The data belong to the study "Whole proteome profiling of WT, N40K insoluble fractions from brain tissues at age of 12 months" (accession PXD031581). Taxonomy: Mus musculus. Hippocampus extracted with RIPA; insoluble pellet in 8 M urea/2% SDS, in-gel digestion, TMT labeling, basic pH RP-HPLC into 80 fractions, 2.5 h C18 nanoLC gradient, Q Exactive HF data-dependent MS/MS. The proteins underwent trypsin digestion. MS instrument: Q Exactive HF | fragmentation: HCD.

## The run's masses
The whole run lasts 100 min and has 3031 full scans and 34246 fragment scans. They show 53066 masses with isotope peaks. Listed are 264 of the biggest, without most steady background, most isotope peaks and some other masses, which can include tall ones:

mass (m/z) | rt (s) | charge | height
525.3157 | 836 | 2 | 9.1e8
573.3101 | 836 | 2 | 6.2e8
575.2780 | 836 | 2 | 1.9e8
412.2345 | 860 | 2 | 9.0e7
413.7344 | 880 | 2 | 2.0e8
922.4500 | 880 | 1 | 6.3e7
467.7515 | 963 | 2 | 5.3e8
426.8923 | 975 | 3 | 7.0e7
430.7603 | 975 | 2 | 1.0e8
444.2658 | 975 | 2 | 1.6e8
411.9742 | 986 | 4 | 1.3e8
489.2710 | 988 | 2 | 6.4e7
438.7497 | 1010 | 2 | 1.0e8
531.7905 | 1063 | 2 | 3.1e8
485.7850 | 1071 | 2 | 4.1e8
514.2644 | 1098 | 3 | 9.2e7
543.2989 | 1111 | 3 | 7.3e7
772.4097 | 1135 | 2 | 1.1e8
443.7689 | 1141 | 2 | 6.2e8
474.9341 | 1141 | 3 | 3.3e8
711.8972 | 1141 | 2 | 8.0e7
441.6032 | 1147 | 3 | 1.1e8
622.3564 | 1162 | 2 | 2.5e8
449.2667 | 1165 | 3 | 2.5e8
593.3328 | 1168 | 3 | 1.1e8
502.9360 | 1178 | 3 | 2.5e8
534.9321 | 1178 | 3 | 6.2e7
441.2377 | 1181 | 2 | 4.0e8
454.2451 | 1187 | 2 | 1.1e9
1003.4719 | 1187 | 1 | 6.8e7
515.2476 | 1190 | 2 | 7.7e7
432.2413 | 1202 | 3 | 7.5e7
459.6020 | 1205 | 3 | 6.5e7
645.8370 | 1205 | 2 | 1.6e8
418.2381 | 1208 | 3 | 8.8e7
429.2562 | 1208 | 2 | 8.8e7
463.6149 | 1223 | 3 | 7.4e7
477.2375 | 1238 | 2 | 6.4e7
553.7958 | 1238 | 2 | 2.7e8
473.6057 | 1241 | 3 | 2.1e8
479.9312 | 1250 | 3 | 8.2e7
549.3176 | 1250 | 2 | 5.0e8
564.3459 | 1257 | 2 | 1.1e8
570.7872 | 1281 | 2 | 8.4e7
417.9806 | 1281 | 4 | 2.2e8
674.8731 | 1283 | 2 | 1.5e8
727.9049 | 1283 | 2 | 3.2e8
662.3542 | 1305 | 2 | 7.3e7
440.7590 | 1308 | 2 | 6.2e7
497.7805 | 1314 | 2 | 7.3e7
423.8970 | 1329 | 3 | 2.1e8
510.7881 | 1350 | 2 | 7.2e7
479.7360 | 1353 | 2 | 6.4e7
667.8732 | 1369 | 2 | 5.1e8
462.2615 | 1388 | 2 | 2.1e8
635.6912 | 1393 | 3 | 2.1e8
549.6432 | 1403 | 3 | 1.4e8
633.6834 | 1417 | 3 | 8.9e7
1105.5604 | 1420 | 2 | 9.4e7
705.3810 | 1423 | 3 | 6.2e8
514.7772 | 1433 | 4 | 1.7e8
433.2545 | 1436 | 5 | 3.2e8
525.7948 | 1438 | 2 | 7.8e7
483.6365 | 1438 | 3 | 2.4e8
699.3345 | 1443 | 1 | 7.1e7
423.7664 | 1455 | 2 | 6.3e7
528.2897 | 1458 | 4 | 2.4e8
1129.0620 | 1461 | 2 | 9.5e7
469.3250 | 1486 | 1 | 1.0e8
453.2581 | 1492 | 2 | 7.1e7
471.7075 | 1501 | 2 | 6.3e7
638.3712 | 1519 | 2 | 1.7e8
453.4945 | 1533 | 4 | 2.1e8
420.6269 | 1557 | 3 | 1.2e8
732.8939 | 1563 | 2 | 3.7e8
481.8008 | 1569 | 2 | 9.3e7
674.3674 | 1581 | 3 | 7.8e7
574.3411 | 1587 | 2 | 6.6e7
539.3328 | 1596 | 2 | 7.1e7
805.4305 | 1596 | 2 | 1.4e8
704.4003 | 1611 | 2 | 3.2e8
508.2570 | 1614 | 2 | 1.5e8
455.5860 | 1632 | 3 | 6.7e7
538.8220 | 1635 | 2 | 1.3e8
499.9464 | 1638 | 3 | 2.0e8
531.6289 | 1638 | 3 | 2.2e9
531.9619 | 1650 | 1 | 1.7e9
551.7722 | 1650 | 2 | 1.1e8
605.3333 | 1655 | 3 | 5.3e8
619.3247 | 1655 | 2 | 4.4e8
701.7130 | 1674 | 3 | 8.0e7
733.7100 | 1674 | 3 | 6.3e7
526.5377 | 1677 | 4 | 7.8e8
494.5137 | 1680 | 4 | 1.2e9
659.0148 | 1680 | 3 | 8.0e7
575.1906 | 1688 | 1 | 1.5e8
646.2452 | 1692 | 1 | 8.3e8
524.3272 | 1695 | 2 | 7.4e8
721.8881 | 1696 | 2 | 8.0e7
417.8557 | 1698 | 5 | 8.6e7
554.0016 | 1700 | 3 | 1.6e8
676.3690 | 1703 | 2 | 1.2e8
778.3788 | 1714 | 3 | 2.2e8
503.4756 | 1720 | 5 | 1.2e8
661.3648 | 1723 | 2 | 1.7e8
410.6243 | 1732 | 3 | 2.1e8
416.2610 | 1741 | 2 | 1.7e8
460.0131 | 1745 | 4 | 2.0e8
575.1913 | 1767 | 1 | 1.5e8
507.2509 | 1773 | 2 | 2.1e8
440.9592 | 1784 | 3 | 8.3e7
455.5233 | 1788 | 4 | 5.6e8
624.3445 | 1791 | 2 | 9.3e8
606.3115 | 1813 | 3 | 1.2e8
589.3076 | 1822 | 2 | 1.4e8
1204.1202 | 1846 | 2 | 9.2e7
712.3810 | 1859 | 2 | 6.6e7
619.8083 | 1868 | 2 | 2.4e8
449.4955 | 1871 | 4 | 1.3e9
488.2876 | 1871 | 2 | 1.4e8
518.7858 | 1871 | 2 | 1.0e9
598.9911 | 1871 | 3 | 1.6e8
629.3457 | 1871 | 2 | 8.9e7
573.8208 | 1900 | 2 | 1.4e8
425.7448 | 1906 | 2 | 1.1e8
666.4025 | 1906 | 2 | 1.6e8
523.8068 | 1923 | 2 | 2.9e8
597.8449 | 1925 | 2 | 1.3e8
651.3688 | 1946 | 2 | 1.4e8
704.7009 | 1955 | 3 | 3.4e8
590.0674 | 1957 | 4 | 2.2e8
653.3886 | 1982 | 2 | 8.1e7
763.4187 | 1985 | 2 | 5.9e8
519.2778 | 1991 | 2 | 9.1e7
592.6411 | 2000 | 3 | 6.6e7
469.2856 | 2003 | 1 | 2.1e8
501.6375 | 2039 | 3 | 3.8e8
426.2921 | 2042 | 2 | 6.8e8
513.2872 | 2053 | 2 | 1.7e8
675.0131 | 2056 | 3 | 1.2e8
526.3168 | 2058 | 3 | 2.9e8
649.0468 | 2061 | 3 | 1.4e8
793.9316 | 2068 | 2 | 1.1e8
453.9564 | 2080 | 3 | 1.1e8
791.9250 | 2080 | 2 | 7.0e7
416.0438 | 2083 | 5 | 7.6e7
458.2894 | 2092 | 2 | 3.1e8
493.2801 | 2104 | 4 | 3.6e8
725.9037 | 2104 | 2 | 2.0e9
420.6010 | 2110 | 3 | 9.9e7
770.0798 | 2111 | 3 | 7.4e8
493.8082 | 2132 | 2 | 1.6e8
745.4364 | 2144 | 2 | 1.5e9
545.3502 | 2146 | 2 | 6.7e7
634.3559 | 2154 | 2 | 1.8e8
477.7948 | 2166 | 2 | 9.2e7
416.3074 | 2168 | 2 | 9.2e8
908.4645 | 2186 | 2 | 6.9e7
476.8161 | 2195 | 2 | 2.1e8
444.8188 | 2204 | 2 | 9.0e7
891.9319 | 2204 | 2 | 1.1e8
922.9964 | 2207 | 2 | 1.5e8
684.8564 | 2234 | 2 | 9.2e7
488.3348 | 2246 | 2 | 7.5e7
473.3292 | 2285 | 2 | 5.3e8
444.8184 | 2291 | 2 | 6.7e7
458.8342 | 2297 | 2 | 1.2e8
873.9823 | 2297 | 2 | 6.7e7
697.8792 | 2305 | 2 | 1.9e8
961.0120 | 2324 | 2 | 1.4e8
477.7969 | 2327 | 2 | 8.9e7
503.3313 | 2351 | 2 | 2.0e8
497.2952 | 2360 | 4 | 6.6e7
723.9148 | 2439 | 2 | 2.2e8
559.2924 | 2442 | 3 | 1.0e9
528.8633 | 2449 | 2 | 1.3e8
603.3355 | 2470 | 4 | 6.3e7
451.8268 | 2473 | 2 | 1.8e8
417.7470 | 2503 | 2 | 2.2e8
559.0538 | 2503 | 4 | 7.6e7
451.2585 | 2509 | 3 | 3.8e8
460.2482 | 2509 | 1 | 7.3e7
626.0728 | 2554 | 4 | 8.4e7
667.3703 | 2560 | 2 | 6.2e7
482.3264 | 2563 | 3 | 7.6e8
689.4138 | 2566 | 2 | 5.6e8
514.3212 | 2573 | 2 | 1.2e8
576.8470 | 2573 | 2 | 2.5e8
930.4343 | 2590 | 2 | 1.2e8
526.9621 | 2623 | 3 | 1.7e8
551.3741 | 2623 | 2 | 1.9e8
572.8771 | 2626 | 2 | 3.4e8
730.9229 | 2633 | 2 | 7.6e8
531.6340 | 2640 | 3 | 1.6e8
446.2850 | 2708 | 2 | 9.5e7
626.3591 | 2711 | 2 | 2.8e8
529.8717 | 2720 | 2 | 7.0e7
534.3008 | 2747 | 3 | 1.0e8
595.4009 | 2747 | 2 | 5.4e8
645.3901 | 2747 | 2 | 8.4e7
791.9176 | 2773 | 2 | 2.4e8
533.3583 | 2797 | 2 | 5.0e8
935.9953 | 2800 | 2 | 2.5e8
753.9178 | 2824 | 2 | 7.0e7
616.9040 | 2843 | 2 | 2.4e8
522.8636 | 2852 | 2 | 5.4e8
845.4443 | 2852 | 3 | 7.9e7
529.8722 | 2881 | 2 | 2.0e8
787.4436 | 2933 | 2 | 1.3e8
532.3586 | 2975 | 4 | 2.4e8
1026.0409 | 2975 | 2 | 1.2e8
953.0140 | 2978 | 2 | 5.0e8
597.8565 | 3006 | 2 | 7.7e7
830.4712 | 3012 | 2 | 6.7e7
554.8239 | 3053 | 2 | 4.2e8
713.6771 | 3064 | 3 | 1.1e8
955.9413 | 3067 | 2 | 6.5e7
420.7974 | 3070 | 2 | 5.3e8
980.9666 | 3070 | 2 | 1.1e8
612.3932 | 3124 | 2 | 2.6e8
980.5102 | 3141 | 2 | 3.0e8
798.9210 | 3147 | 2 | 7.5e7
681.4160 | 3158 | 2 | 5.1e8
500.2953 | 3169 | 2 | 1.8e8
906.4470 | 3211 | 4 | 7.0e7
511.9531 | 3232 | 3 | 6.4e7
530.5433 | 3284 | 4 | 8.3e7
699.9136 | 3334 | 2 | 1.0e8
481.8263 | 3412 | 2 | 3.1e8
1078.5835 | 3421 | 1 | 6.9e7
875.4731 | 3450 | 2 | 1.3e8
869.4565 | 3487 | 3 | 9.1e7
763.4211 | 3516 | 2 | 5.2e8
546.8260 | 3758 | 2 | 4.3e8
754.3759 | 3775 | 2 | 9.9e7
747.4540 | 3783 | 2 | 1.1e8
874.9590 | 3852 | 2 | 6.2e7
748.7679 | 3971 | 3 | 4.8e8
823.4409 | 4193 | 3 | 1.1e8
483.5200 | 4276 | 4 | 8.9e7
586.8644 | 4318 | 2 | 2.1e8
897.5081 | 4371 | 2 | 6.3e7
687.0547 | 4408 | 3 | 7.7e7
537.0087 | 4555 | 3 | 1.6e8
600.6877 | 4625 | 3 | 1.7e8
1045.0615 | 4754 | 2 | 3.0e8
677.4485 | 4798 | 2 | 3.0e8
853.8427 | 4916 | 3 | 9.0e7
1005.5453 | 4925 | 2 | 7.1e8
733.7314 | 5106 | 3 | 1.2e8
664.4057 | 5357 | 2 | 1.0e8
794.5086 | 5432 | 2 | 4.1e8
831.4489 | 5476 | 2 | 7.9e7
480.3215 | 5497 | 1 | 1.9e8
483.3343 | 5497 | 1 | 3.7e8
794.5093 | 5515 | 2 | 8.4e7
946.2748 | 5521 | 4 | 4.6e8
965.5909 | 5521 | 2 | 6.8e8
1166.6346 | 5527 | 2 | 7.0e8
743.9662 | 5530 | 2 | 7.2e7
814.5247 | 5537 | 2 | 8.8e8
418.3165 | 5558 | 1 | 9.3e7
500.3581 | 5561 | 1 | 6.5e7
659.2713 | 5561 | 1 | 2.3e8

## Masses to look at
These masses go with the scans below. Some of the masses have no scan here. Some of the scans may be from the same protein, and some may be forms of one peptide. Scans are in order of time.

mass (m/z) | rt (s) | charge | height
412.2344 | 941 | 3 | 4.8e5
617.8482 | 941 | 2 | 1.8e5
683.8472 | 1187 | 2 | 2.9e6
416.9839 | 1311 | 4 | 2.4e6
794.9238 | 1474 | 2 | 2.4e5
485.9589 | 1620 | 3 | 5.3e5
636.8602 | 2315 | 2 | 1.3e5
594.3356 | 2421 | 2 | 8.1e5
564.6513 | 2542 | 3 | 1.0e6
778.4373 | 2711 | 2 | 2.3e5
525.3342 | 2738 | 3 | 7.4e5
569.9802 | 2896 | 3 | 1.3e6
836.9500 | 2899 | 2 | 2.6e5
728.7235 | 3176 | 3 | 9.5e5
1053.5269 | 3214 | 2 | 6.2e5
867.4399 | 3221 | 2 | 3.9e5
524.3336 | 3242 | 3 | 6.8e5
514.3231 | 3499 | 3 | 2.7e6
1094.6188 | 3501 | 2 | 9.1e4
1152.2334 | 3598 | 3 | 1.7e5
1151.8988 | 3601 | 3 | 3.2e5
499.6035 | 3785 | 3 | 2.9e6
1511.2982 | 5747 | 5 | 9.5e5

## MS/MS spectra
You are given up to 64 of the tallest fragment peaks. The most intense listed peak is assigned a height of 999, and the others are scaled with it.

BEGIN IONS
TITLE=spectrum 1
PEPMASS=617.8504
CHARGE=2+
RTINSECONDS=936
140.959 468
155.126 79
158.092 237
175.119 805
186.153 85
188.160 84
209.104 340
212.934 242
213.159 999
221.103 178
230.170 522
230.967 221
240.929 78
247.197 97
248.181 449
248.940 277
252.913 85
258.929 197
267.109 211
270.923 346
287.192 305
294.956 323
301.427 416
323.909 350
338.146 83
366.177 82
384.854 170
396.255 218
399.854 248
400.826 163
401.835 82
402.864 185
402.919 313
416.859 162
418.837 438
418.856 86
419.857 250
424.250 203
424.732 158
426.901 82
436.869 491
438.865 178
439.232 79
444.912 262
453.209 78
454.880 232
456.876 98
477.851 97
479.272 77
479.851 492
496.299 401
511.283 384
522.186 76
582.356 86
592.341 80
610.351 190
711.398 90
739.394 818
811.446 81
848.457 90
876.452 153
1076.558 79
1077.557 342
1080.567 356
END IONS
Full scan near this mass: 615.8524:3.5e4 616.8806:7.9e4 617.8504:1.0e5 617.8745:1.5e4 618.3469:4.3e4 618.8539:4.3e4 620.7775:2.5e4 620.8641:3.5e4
Rank 1: (tmt)-GHSVEHALR
Confidence: 99%
From: Heat shock 70 kDa protein 12A (Hspa12a, Q8K0U4)
Matched peaks: y1-NH3 (158.092); y1 (175.119); intact tag (230.170); b1 (287.192); int. EHA (338.146); int. VEH (366.177); a2 (396.255); b2 (424.250); int. HSVE (453.209); y4-NH3 (479.272); y4 (496.299); b3 (511.283); a4 (582.356); b4-H2O (592.341); b4 (610.351); a5 (711.398); b5 (739.394); y7 (811.446); a6 (848.457); b6 (876.452)

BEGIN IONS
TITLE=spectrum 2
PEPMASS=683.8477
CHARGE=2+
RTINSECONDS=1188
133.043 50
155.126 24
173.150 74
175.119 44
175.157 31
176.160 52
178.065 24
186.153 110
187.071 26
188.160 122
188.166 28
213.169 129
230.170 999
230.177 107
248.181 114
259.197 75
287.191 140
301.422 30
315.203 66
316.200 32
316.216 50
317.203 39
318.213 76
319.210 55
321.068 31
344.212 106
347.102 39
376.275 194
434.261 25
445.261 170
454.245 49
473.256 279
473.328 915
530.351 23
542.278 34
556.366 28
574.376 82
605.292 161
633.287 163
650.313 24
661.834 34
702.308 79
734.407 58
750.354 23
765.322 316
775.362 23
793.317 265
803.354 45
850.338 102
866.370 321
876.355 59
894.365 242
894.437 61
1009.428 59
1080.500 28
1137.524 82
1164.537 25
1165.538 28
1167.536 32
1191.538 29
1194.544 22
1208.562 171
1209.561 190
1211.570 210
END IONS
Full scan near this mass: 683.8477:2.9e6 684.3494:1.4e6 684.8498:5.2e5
Rank 1: (tmt)-GGEC(cam)C(cam)TPK(tmt)
Confidence: 99%
From: E3 ubiquitin-protein ligase RNF25 (Rnf25, Q9QZR0)
Matched peaks: imm C(cam) (133.043); intact tag (230.170); a1 (259.197); b1 (287.191); a2 (316.216); b2 (344.212); int. GEC(cam) (347.102); y1 (376.275); a3 (445.261); b3 (473.256); y2 (473.328); y3-H2O (556.366); y3 (574.376); a4 (605.292); b4 (633.287); y4 (734.407); a5 (765.322); b5 (793.317); a6 (866.370); b6-H2O (876.355); b6 (894.365); y5 (894.437); y7 (1080.500)

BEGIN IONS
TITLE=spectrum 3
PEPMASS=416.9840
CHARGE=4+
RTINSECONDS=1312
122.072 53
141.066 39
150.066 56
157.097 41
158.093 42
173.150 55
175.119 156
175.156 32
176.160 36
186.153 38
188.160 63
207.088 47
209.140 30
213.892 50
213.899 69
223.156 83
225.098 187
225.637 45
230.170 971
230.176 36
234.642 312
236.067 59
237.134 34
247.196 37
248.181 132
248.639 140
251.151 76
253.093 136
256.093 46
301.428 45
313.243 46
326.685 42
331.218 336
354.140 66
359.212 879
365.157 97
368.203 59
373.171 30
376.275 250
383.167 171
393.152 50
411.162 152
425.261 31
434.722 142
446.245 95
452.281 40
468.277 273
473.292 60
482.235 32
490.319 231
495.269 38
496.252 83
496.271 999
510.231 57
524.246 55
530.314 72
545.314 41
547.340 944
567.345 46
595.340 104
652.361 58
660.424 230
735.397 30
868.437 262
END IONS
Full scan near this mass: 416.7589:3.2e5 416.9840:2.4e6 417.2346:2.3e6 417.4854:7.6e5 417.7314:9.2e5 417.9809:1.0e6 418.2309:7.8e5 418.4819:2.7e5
Rank 1: (tmt)-EHVGTDHLGNK(tmt)
Confidence: 99%
From: NADH dehydrogenase [ubiquinone] 1 alpha subcomplex assembly factor 2 (Ndufaf2, Q59J78)
Matched peaks: int. VG (157.097); int. HV-CO (209.140); int. HL-CO (223.156); int. DH-CO (225.098); intact tag (230.170); int. HV (237.134); b2(2+) (248.639); int. HL (251.151); int. DH (253.093); b4(2+) (326.685); a1 (331.218); int. TDH (354.140); b1 (359.212); b5-H2O(2+) (368.203); int. VGTD (373.171); y1 (376.275); int. GTDH (411.162); b6(2+) (434.722); a2 (468.277); y2-NH3 (473.292); y2 (490.319); b2 (496.271); y3-NH3 (530.314); y3 (547.340); a3 (567.345); b3 (595.340); b4 (652.361); y4 (660.424); b5-H2O (735.397); b6 (868.437)

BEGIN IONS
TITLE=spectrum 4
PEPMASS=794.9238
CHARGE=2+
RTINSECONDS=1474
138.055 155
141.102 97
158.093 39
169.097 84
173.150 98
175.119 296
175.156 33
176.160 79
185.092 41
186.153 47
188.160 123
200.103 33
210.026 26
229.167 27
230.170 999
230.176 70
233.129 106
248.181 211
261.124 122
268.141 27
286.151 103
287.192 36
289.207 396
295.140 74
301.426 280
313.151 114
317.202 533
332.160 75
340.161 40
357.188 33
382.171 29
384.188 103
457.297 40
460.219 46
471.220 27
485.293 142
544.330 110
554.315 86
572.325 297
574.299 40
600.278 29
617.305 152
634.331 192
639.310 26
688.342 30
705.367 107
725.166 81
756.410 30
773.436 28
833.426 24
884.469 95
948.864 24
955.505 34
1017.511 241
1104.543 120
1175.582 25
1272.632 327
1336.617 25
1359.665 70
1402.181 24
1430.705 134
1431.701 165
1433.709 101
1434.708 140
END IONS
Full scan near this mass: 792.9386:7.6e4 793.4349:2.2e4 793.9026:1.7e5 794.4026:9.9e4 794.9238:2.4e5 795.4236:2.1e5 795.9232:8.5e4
Rank 1: (tmt)-SPASPSQAPYAQR
Confidence: 90%
From: Cytoplasmic polyadenylation element-binding protein 3 (Cpeb3, Q7TN99)
Matched peaks: int. PA-CO (141.102); y1-NH3 (158.093); int. PA (169.097); y1 (175.119); int. SP (185.092); int. QA (200.103); intact tag (230.170); int. PY-CO (233.129); int. PY (261.124); y2-NH3 (286.151); a1 (289.207); int. PSQ-H2O (295.140); int. PSQ (313.151); b1 (317.202); int. APY (332.160); y3-NH3 (357.188); int. PSQA (384.188); a3 (457.297); int. QAPY (460.219); b3 (485.293); a4 (544.330); b4-H2O (554.315); b4 (572.325); y5-NH3 (617.305); y5 (634.331); y6-NH3 (688.342); y6 (705.367); b6 (756.410); y7 (833.426); b7 (884.469); b8 (955.505); y9 (1017.511); y10 (1104.543); y11 (1175.582); y12 (1272.632)

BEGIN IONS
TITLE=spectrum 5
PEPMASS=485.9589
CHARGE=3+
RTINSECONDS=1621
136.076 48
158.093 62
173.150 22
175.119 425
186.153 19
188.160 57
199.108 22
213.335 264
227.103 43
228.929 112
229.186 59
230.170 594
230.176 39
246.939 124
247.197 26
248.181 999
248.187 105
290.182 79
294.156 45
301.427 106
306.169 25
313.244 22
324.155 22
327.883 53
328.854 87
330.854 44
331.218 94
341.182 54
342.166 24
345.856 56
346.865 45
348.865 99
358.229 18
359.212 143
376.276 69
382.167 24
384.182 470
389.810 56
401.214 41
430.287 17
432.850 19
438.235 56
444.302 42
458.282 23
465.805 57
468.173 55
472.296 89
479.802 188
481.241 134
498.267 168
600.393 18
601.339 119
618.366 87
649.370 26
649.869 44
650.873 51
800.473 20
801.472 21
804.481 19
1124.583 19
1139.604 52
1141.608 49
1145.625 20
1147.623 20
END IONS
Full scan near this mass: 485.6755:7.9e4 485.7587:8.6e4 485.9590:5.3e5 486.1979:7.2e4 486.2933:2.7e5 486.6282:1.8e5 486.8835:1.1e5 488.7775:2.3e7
Rank 1: (tmt)-EIEK(tmt)PPER
Confidence: 90%
From: Zinc finger MYM-type protein 3 (Zmym3, Q9JLM4)
Matched peaks: y1-NH3 (158.093); y1 (175.119); intact tag (230.170); int. PPE (324.155); a1 (331.218); b1 (359.212); y3 (401.214); a2 (444.302); b2 (472.296); b4(2+) (479.802); y4-NH3 (481.241); y4 (498.267); int. IEK(tmt) (600.393); b3 (601.339)

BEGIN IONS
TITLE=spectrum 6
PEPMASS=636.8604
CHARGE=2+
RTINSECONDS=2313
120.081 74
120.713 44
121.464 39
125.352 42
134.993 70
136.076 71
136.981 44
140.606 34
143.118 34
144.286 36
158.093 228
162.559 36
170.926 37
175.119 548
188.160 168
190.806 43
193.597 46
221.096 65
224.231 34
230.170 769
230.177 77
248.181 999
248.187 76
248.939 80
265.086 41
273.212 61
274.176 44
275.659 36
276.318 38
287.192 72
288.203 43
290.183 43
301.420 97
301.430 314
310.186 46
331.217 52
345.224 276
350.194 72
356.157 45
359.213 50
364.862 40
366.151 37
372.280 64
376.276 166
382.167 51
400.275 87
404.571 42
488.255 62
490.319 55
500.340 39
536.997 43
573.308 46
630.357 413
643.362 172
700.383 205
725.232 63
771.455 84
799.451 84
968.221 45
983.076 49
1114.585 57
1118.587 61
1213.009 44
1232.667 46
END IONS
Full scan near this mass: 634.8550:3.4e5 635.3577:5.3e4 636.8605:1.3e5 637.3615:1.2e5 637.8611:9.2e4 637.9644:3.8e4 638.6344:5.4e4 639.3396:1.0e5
Rank 1: (tmt)-GLQN(deam)GVEGLR
Confidence: 98%
From: L-2-hydroxyglutarate dehydrogenase, mitochondrial (L2hgdh, Q91YP0)
Matched peaks: y1-NH3 (158.093); y1 (175.119); intact tag (230.170); b1 (287.192); y2 (288.203); y3 (345.224); a2 (372.280); b2 (400.275); a3 (500.340); y6 (630.357); b4 (643.362); b5 (700.383); a6 (771.455); b6 (799.451)

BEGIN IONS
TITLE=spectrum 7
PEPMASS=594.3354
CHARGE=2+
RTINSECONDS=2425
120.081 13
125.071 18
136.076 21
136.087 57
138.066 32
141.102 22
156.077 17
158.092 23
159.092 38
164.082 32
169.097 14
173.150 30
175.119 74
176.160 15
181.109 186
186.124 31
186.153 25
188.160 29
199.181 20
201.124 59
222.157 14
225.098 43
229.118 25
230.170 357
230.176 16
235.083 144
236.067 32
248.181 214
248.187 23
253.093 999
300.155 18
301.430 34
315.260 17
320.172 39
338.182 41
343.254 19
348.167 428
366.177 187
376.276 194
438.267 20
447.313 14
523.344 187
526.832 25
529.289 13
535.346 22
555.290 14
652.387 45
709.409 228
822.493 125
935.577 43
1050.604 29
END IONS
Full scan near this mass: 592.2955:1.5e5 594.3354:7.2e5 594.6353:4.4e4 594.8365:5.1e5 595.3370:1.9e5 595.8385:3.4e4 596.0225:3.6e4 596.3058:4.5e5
Rank 1: HDIIGEFK(tmt)
Confidence: 99%
From: Synaptotagmin-1 (Syt1, P46096)
Matched peaks: imm F (120.081); int. DI-CO (201.124); a2 (225.098); int. DI (229.118); intact tag (230.170); b2-H2O (235.083); b2 (253.093); int. IGE (300.155); a3 (338.182); b3-H2O (348.167); b3 (366.177); y1 (376.276); y2 (523.344); y3 (652.387); y4 (709.409); y5 (822.493); y6 (935.577); y7 (1050.604)

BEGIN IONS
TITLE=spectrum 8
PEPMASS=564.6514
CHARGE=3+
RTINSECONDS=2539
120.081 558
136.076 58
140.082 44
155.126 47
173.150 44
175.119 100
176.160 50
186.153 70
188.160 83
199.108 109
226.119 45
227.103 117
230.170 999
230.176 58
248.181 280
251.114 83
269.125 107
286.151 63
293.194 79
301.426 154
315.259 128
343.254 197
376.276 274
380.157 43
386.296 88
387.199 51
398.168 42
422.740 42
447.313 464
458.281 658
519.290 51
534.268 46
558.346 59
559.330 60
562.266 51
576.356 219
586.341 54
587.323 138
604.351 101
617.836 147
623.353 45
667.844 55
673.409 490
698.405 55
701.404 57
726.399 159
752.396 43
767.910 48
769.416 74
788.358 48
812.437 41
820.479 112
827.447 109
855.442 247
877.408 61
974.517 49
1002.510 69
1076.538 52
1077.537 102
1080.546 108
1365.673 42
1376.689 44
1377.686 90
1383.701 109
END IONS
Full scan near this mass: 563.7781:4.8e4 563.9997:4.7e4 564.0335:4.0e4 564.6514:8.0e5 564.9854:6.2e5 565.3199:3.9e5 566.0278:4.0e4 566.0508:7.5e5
Rank 1: (tmt)-LDEREFPEAK(tmt)
Confidence: 99%
From: Glutamate receptor 3 (Gria3, Q9Z2W9)
Matched peaks: imm F (120.081); int. PE-CO (199.108); int. PE (227.103); intact tag (230.170); int. ER (286.151); a1 (315.259); b1 (343.254); y1 (376.276); y2 (447.313); b2 (458.281); y3-H2O (558.346); a3 (559.330); y3 (576.356); b3 (587.323); y8(2+) (617.836); y4 (673.409); b4-NH3 (726.399); y5 (820.479); b5-NH3 (855.442); b6-NH3 (1002.510)

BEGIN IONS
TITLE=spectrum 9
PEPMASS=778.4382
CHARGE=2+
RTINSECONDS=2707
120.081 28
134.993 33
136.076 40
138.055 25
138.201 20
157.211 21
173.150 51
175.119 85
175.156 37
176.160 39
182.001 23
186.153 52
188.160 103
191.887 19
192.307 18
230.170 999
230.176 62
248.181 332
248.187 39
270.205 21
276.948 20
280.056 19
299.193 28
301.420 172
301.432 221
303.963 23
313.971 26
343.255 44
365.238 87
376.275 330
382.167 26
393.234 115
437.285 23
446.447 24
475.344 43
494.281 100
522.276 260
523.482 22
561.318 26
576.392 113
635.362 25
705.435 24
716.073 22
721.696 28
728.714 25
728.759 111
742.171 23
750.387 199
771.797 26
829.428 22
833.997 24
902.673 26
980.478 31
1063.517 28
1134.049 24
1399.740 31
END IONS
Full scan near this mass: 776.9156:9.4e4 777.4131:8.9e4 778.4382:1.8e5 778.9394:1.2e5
Rank 1: (tmt)-YELDTETVK(tmt)
Confidence: 99%
From: Myocilin (Myoc, O70624)
Matched peaks: imm Y (136.076); intact tag (230.170); a1 (365.238); y1 (376.275); b1 (393.234); y2 (475.344); a2 (494.281); b2 (522.276); y3 (576.392); b3 (635.362); y4 (705.435); b4 (750.387); b6 (980.478); b7-H2O (1063.517)

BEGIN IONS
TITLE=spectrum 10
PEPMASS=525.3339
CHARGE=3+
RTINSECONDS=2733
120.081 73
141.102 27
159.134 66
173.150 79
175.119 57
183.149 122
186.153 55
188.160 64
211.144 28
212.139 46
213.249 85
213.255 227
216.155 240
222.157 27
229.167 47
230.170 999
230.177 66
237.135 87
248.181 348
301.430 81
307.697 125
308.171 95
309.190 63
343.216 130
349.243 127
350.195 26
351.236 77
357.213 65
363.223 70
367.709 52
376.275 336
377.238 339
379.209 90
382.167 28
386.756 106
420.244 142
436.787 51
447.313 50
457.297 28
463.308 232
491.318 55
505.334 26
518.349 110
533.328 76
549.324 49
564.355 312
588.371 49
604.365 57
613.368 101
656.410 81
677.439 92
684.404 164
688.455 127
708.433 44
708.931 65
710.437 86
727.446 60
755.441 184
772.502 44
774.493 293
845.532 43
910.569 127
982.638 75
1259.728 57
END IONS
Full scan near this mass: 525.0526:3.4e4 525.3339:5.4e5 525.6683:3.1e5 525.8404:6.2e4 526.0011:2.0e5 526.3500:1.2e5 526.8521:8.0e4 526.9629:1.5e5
Rank 1: (tmt)-FPR(me2)AAPLTSK(tmt)
Confidence: 65%
From: Cytoplasmic polyadenylation element-binding protein 3 (Cpeb3, Q7TN99), if the peptide is right
Matched peaks: imm F (120.081); intact tag (230.170); a1 (349.243); y1 (376.275); b1 (377.238); y2 (463.308); y3 (564.355); y4 (677.439); y5 (774.493); y6 (845.532)

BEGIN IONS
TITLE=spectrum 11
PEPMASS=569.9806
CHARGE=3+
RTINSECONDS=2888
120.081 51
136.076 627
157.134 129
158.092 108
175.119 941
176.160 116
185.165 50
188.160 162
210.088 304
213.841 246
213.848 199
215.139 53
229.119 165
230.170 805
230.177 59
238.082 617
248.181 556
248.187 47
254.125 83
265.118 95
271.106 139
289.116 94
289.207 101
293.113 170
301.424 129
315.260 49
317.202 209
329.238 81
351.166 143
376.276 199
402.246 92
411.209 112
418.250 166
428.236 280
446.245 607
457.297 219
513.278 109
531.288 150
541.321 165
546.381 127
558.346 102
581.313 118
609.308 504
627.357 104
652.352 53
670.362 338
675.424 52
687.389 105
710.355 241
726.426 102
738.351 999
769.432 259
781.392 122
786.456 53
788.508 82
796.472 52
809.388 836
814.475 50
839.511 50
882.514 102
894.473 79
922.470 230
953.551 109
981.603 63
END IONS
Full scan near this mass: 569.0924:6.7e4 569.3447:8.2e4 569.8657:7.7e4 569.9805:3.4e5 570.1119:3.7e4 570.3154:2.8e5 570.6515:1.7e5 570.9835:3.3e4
Rank 1: (tmt)-SQ(deam)YEALVEINRR
Confidence: 99%
Matched peaks: imm Y (136.076); y1-NH3 (158.092); y1 (175.119); int. VE (229.119); intact tag (230.170); int. Q(deam)Y-CO (265.118); a1 (289.207); int. Q(deam)Y (293.113); b1 (317.202); a2 (418.250); b2-H2O (428.236); b2 (446.245); int. EINR (513.278); y4-NH3 (541.321); y4 (558.346); a3 (581.313); b3 (609.308); y5-NH3 (670.362); y5 (687.389); a4 (710.355); b4 (738.351); y6-NH3 (769.432); a5 (781.392); y6 (786.456); b5 (809.388); y7-NH3 (882.514); a6 (894.473); b6 (922.470); y8-NH3 (953.551)

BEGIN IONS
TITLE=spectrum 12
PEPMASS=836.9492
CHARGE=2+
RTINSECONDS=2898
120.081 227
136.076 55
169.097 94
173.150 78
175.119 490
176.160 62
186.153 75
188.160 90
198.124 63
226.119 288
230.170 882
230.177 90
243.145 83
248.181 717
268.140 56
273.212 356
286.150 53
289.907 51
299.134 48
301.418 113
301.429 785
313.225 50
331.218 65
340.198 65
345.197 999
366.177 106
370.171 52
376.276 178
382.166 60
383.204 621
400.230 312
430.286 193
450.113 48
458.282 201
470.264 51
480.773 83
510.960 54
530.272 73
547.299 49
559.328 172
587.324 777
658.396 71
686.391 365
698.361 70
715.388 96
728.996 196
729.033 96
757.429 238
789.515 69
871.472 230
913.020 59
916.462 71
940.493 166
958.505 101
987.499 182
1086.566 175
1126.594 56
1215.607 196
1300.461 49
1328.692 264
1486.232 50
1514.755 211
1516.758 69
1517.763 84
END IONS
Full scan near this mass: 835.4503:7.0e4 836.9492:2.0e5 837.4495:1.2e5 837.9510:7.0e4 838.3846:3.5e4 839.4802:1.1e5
Rank 1: (tmt)-DIEVANSPAFPQR
Confidence: 99%
From: Probable helicase with zinc finger domain (Helz, Q6DFV5)
Matched peaks: imm F (120.081); int. PA (169.097); y1 (175.119); int. PQ-CO (198.124); int. PQ (226.119); intact tag (230.170); y2-NH3 (286.150); int. NSP (299.134); b1 (345.197); int. ANSP (370.171); y3-NH3 (383.204); y3 (400.230); a2 (430.286); b2 (458.282); y4-NH3 (530.272); y4 (547.299); a3 (559.328); b3 (587.324); a4 (658.396); b4 (686.391); y6-NH3 (698.361); y6 (715.388); b5 (757.429); b6 (871.472); y8 (916.462); b7-H2O (940.493); b7 (958.505); y9 (987.499); y10 (1086.566); b9 (1126.594); y11 (1215.607); y12 (1328.692)

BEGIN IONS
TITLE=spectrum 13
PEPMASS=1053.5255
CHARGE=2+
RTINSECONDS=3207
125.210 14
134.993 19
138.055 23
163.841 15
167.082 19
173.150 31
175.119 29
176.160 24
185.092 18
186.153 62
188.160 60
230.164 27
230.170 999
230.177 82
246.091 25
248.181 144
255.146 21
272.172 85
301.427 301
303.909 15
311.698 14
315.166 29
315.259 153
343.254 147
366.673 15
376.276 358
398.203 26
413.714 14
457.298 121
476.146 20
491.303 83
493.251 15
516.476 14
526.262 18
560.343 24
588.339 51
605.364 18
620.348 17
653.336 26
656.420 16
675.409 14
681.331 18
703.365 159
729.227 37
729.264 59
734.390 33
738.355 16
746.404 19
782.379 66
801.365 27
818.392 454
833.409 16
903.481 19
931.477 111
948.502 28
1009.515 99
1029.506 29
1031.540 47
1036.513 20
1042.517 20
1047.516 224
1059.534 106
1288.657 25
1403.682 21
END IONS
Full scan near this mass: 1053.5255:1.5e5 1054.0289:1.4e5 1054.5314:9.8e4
Rank 1: (tmt)-INMDDLQPSENEDK(tmt)
Confidence: 99%
From: Voltage-dependent L-type calcium channel subunit alpha-1C (Cacna1c, Q01815)
Matched peaks: int. PS-H2O (167.082); int. PS (185.092); intact tag (230.170); int. NM (246.091); a1 (315.259); b1 (343.254); y1 (376.276); b2 (457.298); int. NMDD (476.146); y2 (491.303); a3 (560.343); b3 (588.339); y3 (620.348); b4 (703.365); y4 (734.390); b5-NH3 (801.365); b5 (818.392); a6 (903.481); b6 (931.477); y7-H2O (1029.506); a7 (1031.540); b7-NH3 (1042.517); y7 (1047.516); b7 (1059.534); y9 (1288.657); y10 (1403.682)

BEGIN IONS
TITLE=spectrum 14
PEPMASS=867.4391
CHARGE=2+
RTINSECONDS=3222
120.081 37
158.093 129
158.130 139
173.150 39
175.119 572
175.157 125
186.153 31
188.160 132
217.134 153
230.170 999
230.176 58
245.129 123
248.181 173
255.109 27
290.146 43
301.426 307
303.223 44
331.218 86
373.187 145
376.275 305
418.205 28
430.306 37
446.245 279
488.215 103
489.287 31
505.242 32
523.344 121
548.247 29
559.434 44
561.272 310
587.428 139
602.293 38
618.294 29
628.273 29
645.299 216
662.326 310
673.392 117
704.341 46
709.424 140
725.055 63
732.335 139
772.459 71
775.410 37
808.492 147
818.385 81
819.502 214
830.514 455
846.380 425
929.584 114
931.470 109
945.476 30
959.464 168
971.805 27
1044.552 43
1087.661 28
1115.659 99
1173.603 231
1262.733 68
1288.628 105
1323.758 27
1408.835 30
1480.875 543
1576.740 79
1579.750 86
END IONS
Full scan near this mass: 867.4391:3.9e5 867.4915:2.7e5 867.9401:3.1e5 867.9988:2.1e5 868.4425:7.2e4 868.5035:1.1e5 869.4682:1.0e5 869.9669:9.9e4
Rank 1: (tmt)-TDN(deam)GNNLLPFQDR
Confidence: 99%
From: Cytoplasmic polyadenylation element-binding protein 3 (Cpeb3, Q7TN99)
Matched peaks: imm F (120.081); y1-NH3 (158.093); y1 (175.119); intact tag (230.170); y2 (290.146); a1 (303.223); b1 (331.218); int. PFQ (373.187); y3 (418.205); b2 (446.245); int. PFQD (488.215); y4-NH3 (548.247); b3 (561.272); b4 (618.294); y5-NH3 (645.299); y5 (662.326); a5 (704.341); b5 (732.335); y6 (775.410); a6 (818.385); b6 (846.380); a7 (931.470); b7 (959.464); y10 (1173.603); y11 (1288.628)

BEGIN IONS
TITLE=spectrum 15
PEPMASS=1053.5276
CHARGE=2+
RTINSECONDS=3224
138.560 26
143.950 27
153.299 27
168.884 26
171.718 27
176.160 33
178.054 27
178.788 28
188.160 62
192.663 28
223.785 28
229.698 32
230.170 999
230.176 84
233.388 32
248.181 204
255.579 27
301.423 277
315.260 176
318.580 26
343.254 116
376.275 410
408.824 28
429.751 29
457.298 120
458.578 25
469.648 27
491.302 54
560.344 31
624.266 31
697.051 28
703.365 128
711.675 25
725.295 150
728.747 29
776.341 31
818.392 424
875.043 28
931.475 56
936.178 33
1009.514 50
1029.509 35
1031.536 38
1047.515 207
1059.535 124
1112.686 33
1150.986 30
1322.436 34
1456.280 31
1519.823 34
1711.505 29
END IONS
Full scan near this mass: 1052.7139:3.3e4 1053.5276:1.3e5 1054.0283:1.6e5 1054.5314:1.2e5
Same precursor as scan 13 and at about the same time. The peaks in common include that scan's b2, b4, b5, b6, b7, y1, y2 and y7.
Rank 1: (tmt)-INMDDLQPSENEDK(tmt)
Confidence: 99%
From: Voltage-dependent L-type calcium channel subunit alpha-1C (Cacna1c, Q01815)
Matched peaks: intact tag (230.170); a1 (315.260); b1 (343.254); y1 (376.275); b2 (457.298); y2 (491.302); a3 (560.344); b4 (703.365); b5 (818.392); b6 (931.475); y7-H2O (1029.509); a7 (1031.536); y7 (1047.515); b7 (1059.535)

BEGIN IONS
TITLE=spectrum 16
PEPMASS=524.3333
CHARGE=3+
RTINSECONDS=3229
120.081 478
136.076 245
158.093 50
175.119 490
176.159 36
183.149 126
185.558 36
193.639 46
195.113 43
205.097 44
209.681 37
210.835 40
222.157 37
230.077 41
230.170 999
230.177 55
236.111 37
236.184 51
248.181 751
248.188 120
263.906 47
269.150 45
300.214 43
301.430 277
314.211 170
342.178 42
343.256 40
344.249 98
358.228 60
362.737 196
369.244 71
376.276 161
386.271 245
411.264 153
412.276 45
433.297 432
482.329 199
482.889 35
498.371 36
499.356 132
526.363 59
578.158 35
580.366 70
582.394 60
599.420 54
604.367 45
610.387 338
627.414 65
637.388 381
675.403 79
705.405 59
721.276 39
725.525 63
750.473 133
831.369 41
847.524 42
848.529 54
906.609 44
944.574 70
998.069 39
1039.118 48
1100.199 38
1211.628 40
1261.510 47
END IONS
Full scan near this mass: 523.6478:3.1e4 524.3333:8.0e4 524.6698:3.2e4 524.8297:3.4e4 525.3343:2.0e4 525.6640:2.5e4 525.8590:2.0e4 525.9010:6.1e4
Rank 1: (tmt)-RIQPPLGFGK(tmt)
Confidence: 99%
From: Voltage-dependent L-type calcium channel subunit alpha-1C (Cacna1c, Q01815) (or a close relative)
Matched peaks: imm F (120.081); b1(2+) (193.639); int. PP (195.113); int. GF (205.097); intact tag (230.170); b3(2+) (314.211); b4(2+) (362.737); y1 (376.276); b1 (386.271); b5(2+) (411.264); y2 (433.297); b2-NH3 (482.329); b2 (499.356); y3 (580.366); a3 (599.420); b3-NH3 (610.387); b3 (627.414); y4 (637.388); y5 (750.473); y6 (847.524); y7 (944.574)

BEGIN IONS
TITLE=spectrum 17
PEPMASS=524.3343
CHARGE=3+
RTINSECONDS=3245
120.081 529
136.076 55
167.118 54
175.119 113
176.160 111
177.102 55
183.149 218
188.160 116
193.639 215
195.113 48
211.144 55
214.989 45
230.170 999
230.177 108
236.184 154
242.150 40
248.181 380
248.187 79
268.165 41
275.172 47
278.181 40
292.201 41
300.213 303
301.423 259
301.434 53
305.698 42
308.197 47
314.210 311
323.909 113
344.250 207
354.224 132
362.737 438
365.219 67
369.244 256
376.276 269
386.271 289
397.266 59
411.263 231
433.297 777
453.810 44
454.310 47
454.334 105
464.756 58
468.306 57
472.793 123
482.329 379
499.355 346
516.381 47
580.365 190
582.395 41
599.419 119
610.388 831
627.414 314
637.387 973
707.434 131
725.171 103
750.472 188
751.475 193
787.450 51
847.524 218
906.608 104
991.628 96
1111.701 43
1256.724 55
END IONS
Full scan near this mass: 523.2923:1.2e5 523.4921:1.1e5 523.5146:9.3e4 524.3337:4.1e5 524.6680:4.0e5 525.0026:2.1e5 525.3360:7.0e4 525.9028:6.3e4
The same precursor as scan 16 and at about the same time. The peaks in common include scan 16's b4(2+), b5(2+), y1, y2, y3, y4, y5 and y6.
Rank 1: (tmt)-RIQPPLGFGK(tmt)
Confidence: 99%
From: Voltage-dependent L-type calcium channel subunit alpha-1C (Cacna1c, Q01815) (or a close relative)
Matched peaks: imm F (120.081); int. PP-CO (167.118); int. PL-CO (183.149); b1(2+) (193.639); int. PP (195.113); int. PL (211.144); intact tag (230.170); int. IQ (242.150); int. PLG (268.165); b3-NH3(2+) (305.698); int. PPL (308.197); b3(2+) (314.210); b4-NH3(2+) (354.224); b4(2+) (362.737); int. PPLG (365.219); y1 (376.276); b1 (386.271); b5(2+) (411.263); y2 (433.297); y7(2+) (472.793); b2-NH3 (482.329); b2 (499.355); y3 (580.365); a3 (599.419); b3-NH3 (610.388); b3 (627.414); y4 (637.387); b4-NH3 (707.434); y5 (750.472); y6 (847.524); b7 (991.628)

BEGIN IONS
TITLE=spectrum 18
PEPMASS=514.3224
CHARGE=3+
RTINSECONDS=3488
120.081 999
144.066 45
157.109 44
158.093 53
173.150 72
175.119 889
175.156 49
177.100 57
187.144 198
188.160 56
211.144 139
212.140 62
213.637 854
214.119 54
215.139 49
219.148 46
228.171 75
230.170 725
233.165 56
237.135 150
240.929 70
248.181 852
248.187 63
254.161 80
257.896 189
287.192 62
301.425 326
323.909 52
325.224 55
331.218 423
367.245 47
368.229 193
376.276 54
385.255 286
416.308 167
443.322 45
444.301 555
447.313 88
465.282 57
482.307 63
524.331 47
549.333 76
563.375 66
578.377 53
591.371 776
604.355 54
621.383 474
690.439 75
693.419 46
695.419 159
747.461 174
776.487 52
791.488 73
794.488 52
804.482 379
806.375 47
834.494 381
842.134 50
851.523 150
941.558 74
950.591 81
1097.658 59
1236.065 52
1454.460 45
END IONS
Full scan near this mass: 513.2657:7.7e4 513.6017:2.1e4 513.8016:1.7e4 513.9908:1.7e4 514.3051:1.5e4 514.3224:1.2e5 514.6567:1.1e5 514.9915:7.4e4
Rank 1: (tmt)-TIFVGGVPRPLR
Confidence: 99%
From: Cytoplasmic polyadenylation element-binding protein 3 (Cpeb3, Q7TN99) (or a close relative)
Matched peaks: imm F (120.081); y1-H2O (157.109); y1-NH3 (158.093); y1 (175.119); int. PL (211.144); int. VGG (214.119); intact tag (230.170); int. PR (254.161); b1 (331.218); y3-H2O (367.245); y3-NH3 (368.229); y3 (385.255); a2 (416.308); b2 (444.301); y4-NH3 (524.331); y10(2+) (549.333); a3 (563.375); b3 (591.371); y5-NH3 (621.383); b4 (690.439); b5 (747.461); a6 (776.487); b6 (804.482); y8-NH3 (834.494); y8 (851.523); y9 (950.591); y10 (1097.658)

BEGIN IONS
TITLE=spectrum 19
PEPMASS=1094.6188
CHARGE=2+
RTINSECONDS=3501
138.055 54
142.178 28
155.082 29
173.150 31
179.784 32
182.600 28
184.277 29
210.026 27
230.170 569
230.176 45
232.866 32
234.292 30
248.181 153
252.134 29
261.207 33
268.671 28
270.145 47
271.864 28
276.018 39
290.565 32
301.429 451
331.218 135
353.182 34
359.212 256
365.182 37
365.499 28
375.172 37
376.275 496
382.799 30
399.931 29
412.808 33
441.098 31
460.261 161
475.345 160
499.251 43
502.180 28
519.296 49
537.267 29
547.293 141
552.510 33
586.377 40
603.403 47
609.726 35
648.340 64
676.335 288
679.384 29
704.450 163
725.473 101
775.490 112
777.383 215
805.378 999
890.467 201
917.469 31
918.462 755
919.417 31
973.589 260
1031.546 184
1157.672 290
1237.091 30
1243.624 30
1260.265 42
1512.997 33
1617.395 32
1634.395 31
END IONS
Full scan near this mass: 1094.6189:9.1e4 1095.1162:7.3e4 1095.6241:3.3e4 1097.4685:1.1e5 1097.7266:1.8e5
Rank 1: (tmt)-ETSEELLPSPTATQVK(tmt)
Confidence: 90%
From: NADH dehydrogenase [ubiquinone] 1 alpha subcomplex assembly factor 2 (Ndufaf2, Q59J78)
Matched peaks: intact tag (230.170); int. PTA-H2O (252.134); int. PTA (270.145); a1 (331.218); b1 (359.212); y1 (376.275); b2 (460.261); y2 (475.345); int. PTATQ (499.251); a3 (519.296); b3 (547.293); y3-NH3 (586.377); y3 (603.403); a4 (648.340); b4 (676.335); y4 (704.450); y5 (775.490); a5 (777.383); b5 (805.378); a6 (890.467); b6 (918.462); y7 (973.589); b7 (1031.546); y9 (1157.672)

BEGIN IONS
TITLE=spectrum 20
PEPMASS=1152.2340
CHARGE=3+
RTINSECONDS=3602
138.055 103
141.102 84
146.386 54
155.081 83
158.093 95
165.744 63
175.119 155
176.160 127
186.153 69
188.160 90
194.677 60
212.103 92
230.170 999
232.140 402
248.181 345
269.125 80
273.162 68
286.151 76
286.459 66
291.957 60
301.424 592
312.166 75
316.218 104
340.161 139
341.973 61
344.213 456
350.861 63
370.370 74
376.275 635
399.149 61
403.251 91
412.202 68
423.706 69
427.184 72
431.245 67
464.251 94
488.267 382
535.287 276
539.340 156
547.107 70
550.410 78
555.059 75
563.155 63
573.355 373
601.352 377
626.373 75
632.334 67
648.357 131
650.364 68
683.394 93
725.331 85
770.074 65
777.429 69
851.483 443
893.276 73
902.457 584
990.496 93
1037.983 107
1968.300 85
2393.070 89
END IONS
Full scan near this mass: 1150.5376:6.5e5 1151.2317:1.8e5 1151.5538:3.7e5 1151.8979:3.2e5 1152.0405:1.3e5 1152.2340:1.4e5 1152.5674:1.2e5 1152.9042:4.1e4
Rank 1: (tmt)-NSGIWDSPELDRNPAEEASSSEPAGSYK(tmt) as its M+3 isotope
Confidence: 85%
From: Rho guanine nucleotide exchange factor 11 (Arhgef11, Q68FM7)
Matched peaks: intact tag (230.170); a1 (316.218); b1 (344.213); y1 (376.275); a2 (403.251); int. PAEE (427.184); b2 (431.245); b3 (488.267); y2 (539.340); a4 (573.355); b4 (601.352); y3 (626.373); y4 (683.394); y6 (851.483); b6 (902.457)

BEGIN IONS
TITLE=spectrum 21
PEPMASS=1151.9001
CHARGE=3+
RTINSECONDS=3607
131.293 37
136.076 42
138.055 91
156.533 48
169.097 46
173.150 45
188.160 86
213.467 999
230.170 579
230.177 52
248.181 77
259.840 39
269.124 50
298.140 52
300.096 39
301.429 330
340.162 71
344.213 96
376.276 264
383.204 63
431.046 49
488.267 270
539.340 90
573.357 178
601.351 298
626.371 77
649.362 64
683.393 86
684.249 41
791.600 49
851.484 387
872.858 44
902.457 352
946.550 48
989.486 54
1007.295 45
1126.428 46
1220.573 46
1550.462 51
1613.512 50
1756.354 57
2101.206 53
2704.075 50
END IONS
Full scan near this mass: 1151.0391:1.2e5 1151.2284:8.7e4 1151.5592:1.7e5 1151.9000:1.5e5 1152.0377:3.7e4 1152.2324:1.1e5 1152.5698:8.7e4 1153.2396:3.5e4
Rank 1: (tmt)-NSGIWDSPELDRNPAEEASSSEPAGSYK(tmt) as its M+2 isotope
Confidence: 90%
From: Rho guanine nucleotide exchange factor 11 (Arhgef11, Q68FM7)
Matched peaks: imm Y (136.076); intact tag (230.170); int. PAE (298.140); b1 (344.213); y1 (376.276); b3 (488.267); y2 (539.340); a4 (573.357); b4 (601.351); y3 (626.371); y4 (683.393); y6 (851.484); b6 (902.457); b7 (989.486)

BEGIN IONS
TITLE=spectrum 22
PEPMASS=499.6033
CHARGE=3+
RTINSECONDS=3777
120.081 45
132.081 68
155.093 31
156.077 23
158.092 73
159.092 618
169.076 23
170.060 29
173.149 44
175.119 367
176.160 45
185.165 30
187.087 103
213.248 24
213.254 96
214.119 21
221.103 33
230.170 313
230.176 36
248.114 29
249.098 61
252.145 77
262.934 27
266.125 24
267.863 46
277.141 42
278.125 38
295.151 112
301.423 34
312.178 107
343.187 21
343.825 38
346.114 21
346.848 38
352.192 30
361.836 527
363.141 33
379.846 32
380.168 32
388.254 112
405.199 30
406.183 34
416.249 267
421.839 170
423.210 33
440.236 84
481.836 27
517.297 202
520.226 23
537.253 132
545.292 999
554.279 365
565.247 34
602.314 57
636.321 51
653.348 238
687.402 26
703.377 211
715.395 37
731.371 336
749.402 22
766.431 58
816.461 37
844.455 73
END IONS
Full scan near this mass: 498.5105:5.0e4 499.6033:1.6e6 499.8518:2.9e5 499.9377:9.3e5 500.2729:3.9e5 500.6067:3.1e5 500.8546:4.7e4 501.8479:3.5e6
Rank 1: (tmt)-WEWLVNQHR
Confidence: 99%
From: Splicing factor 3B subunit 5 (Sf3b5, Q923D4)
Matched peaks: y1-NH3 (158.092); imm W (159.092); y1 (175.119); int. VN (214.119); intact tag (230.170); int. QH (266.125); y2-NH3 (295.151); y2 (312.178); int. NQH (380.168); a1 (388.254); b1 (416.249); y3-NH3 (423.210); y3 (440.236); a2 (517.297); y4-NH3 (537.253); b2 (545.292); y4 (554.279); y5-NH3 (636.321); y5 (653.348); a3 (703.377); b3 (731.371); y6-NH3 (749.402); y6 (766.431); a4 (816.461); b4 (844.455)

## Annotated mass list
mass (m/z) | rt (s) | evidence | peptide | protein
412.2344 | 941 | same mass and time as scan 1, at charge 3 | (tmt)-GHSVEHALR | Hspa12a
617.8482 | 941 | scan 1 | (tmt)-GHSVEHALR | Hspa12a
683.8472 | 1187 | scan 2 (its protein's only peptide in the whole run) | (tmt)-GGEC(cam)C(cam)TPK(tmt) | Rnf25 (rests on one peptide)
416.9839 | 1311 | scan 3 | (tmt)-EHVGTDHLGNK(tmt) | Ndufaf2
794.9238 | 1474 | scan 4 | (tmt)-SPASPSQAPYAQR | Cpeb3
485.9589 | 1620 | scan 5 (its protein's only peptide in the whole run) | (tmt)-EIEK(tmt)PPER | Zmym3 (rests on one peptide)
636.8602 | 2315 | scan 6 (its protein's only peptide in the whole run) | (tmt)-GLQN(deam)GVEGLR | L2hgdh (rests on one peptide)
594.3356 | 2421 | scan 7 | HDIIGEFK(tmt) | Syt1
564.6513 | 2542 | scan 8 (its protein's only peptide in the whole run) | (tmt)-LDEREFPEAK(tmt) | Gria3 (rests on one peptide)
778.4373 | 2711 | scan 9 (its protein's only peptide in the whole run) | (tmt)-YELDTETVK(tmt) | Myoc (rests on one peptide)
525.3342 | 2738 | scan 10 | (tmt)-FPR(me2)AAPLTSK(tmt) (uncertain) | Cpeb3, if the peptide is right
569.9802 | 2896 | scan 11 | (tmt)-SQ(deam)YEALVEINRR | -
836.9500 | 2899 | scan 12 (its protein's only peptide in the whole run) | (tmt)-DIEVANSPAFPQR | Helz (rests on one peptide)
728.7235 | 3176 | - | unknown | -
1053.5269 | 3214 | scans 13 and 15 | (tmt)-INMDDLQPSENEDK(tmt) | Cacna1c
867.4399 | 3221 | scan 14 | (tmt)-TDN(deam)GNNLLPFQDR | Cpeb3
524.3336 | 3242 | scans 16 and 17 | (tmt)-RIQPPLGFGK(tmt) | Cacna1c (or a close relative)
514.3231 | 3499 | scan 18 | (tmt)-TIFVGGVPRPLR | Cpeb3 (or a close relative)
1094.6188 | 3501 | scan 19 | (tmt)-ETSEELLPSPTATQVK(tmt) | Ndufaf2
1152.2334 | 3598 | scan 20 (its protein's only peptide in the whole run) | (tmt)-NSGIWDSPELDRNPAEEASSSEPAGSYK(tmt) as its M+3 isotope | Arhgef11 (rests on one peptide)
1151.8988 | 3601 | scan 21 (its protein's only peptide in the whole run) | (tmt)-NSGIWDSPELDRNPAEEASSSEPAGSYK(tmt) as its M+2 isotope | Arhgef11 (rests on one peptide)
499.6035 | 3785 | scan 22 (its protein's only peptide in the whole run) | (tmt)-WEWLVNQHR | Sf3b5 (rests on one peptide)
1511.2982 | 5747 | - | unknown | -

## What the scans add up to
- Scans 3 and 19: 2 peptides of NADH dehydrogenase [ubiquinone] 1 alpha subcomplex assembly factor 2 (Ndufaf2, Q59J78). These scans cover residues 21-31 and 114-129 of its 168 residues.
- Scans 4, 14 and 18: 3 peptides of Cytoplasmic polyadenylation element-binding protein 3 (Cpeb3, Q7TN99). These scans cover residues 194-206, 326-338 and 568-579 of its 716 residues. 1 of the peptides could also come from a close relative. Scan 10 may belong here too.
- Scans 13, 15, 16 and 17: 2 peptides of Voltage-dependent L-type calcium channel subunit alpha-1C (Cacna1c, Q01815). These scans cover residues 821-834 and 1523-1532 of its 2139 residues. 1 of the peptides could also come from a close relative.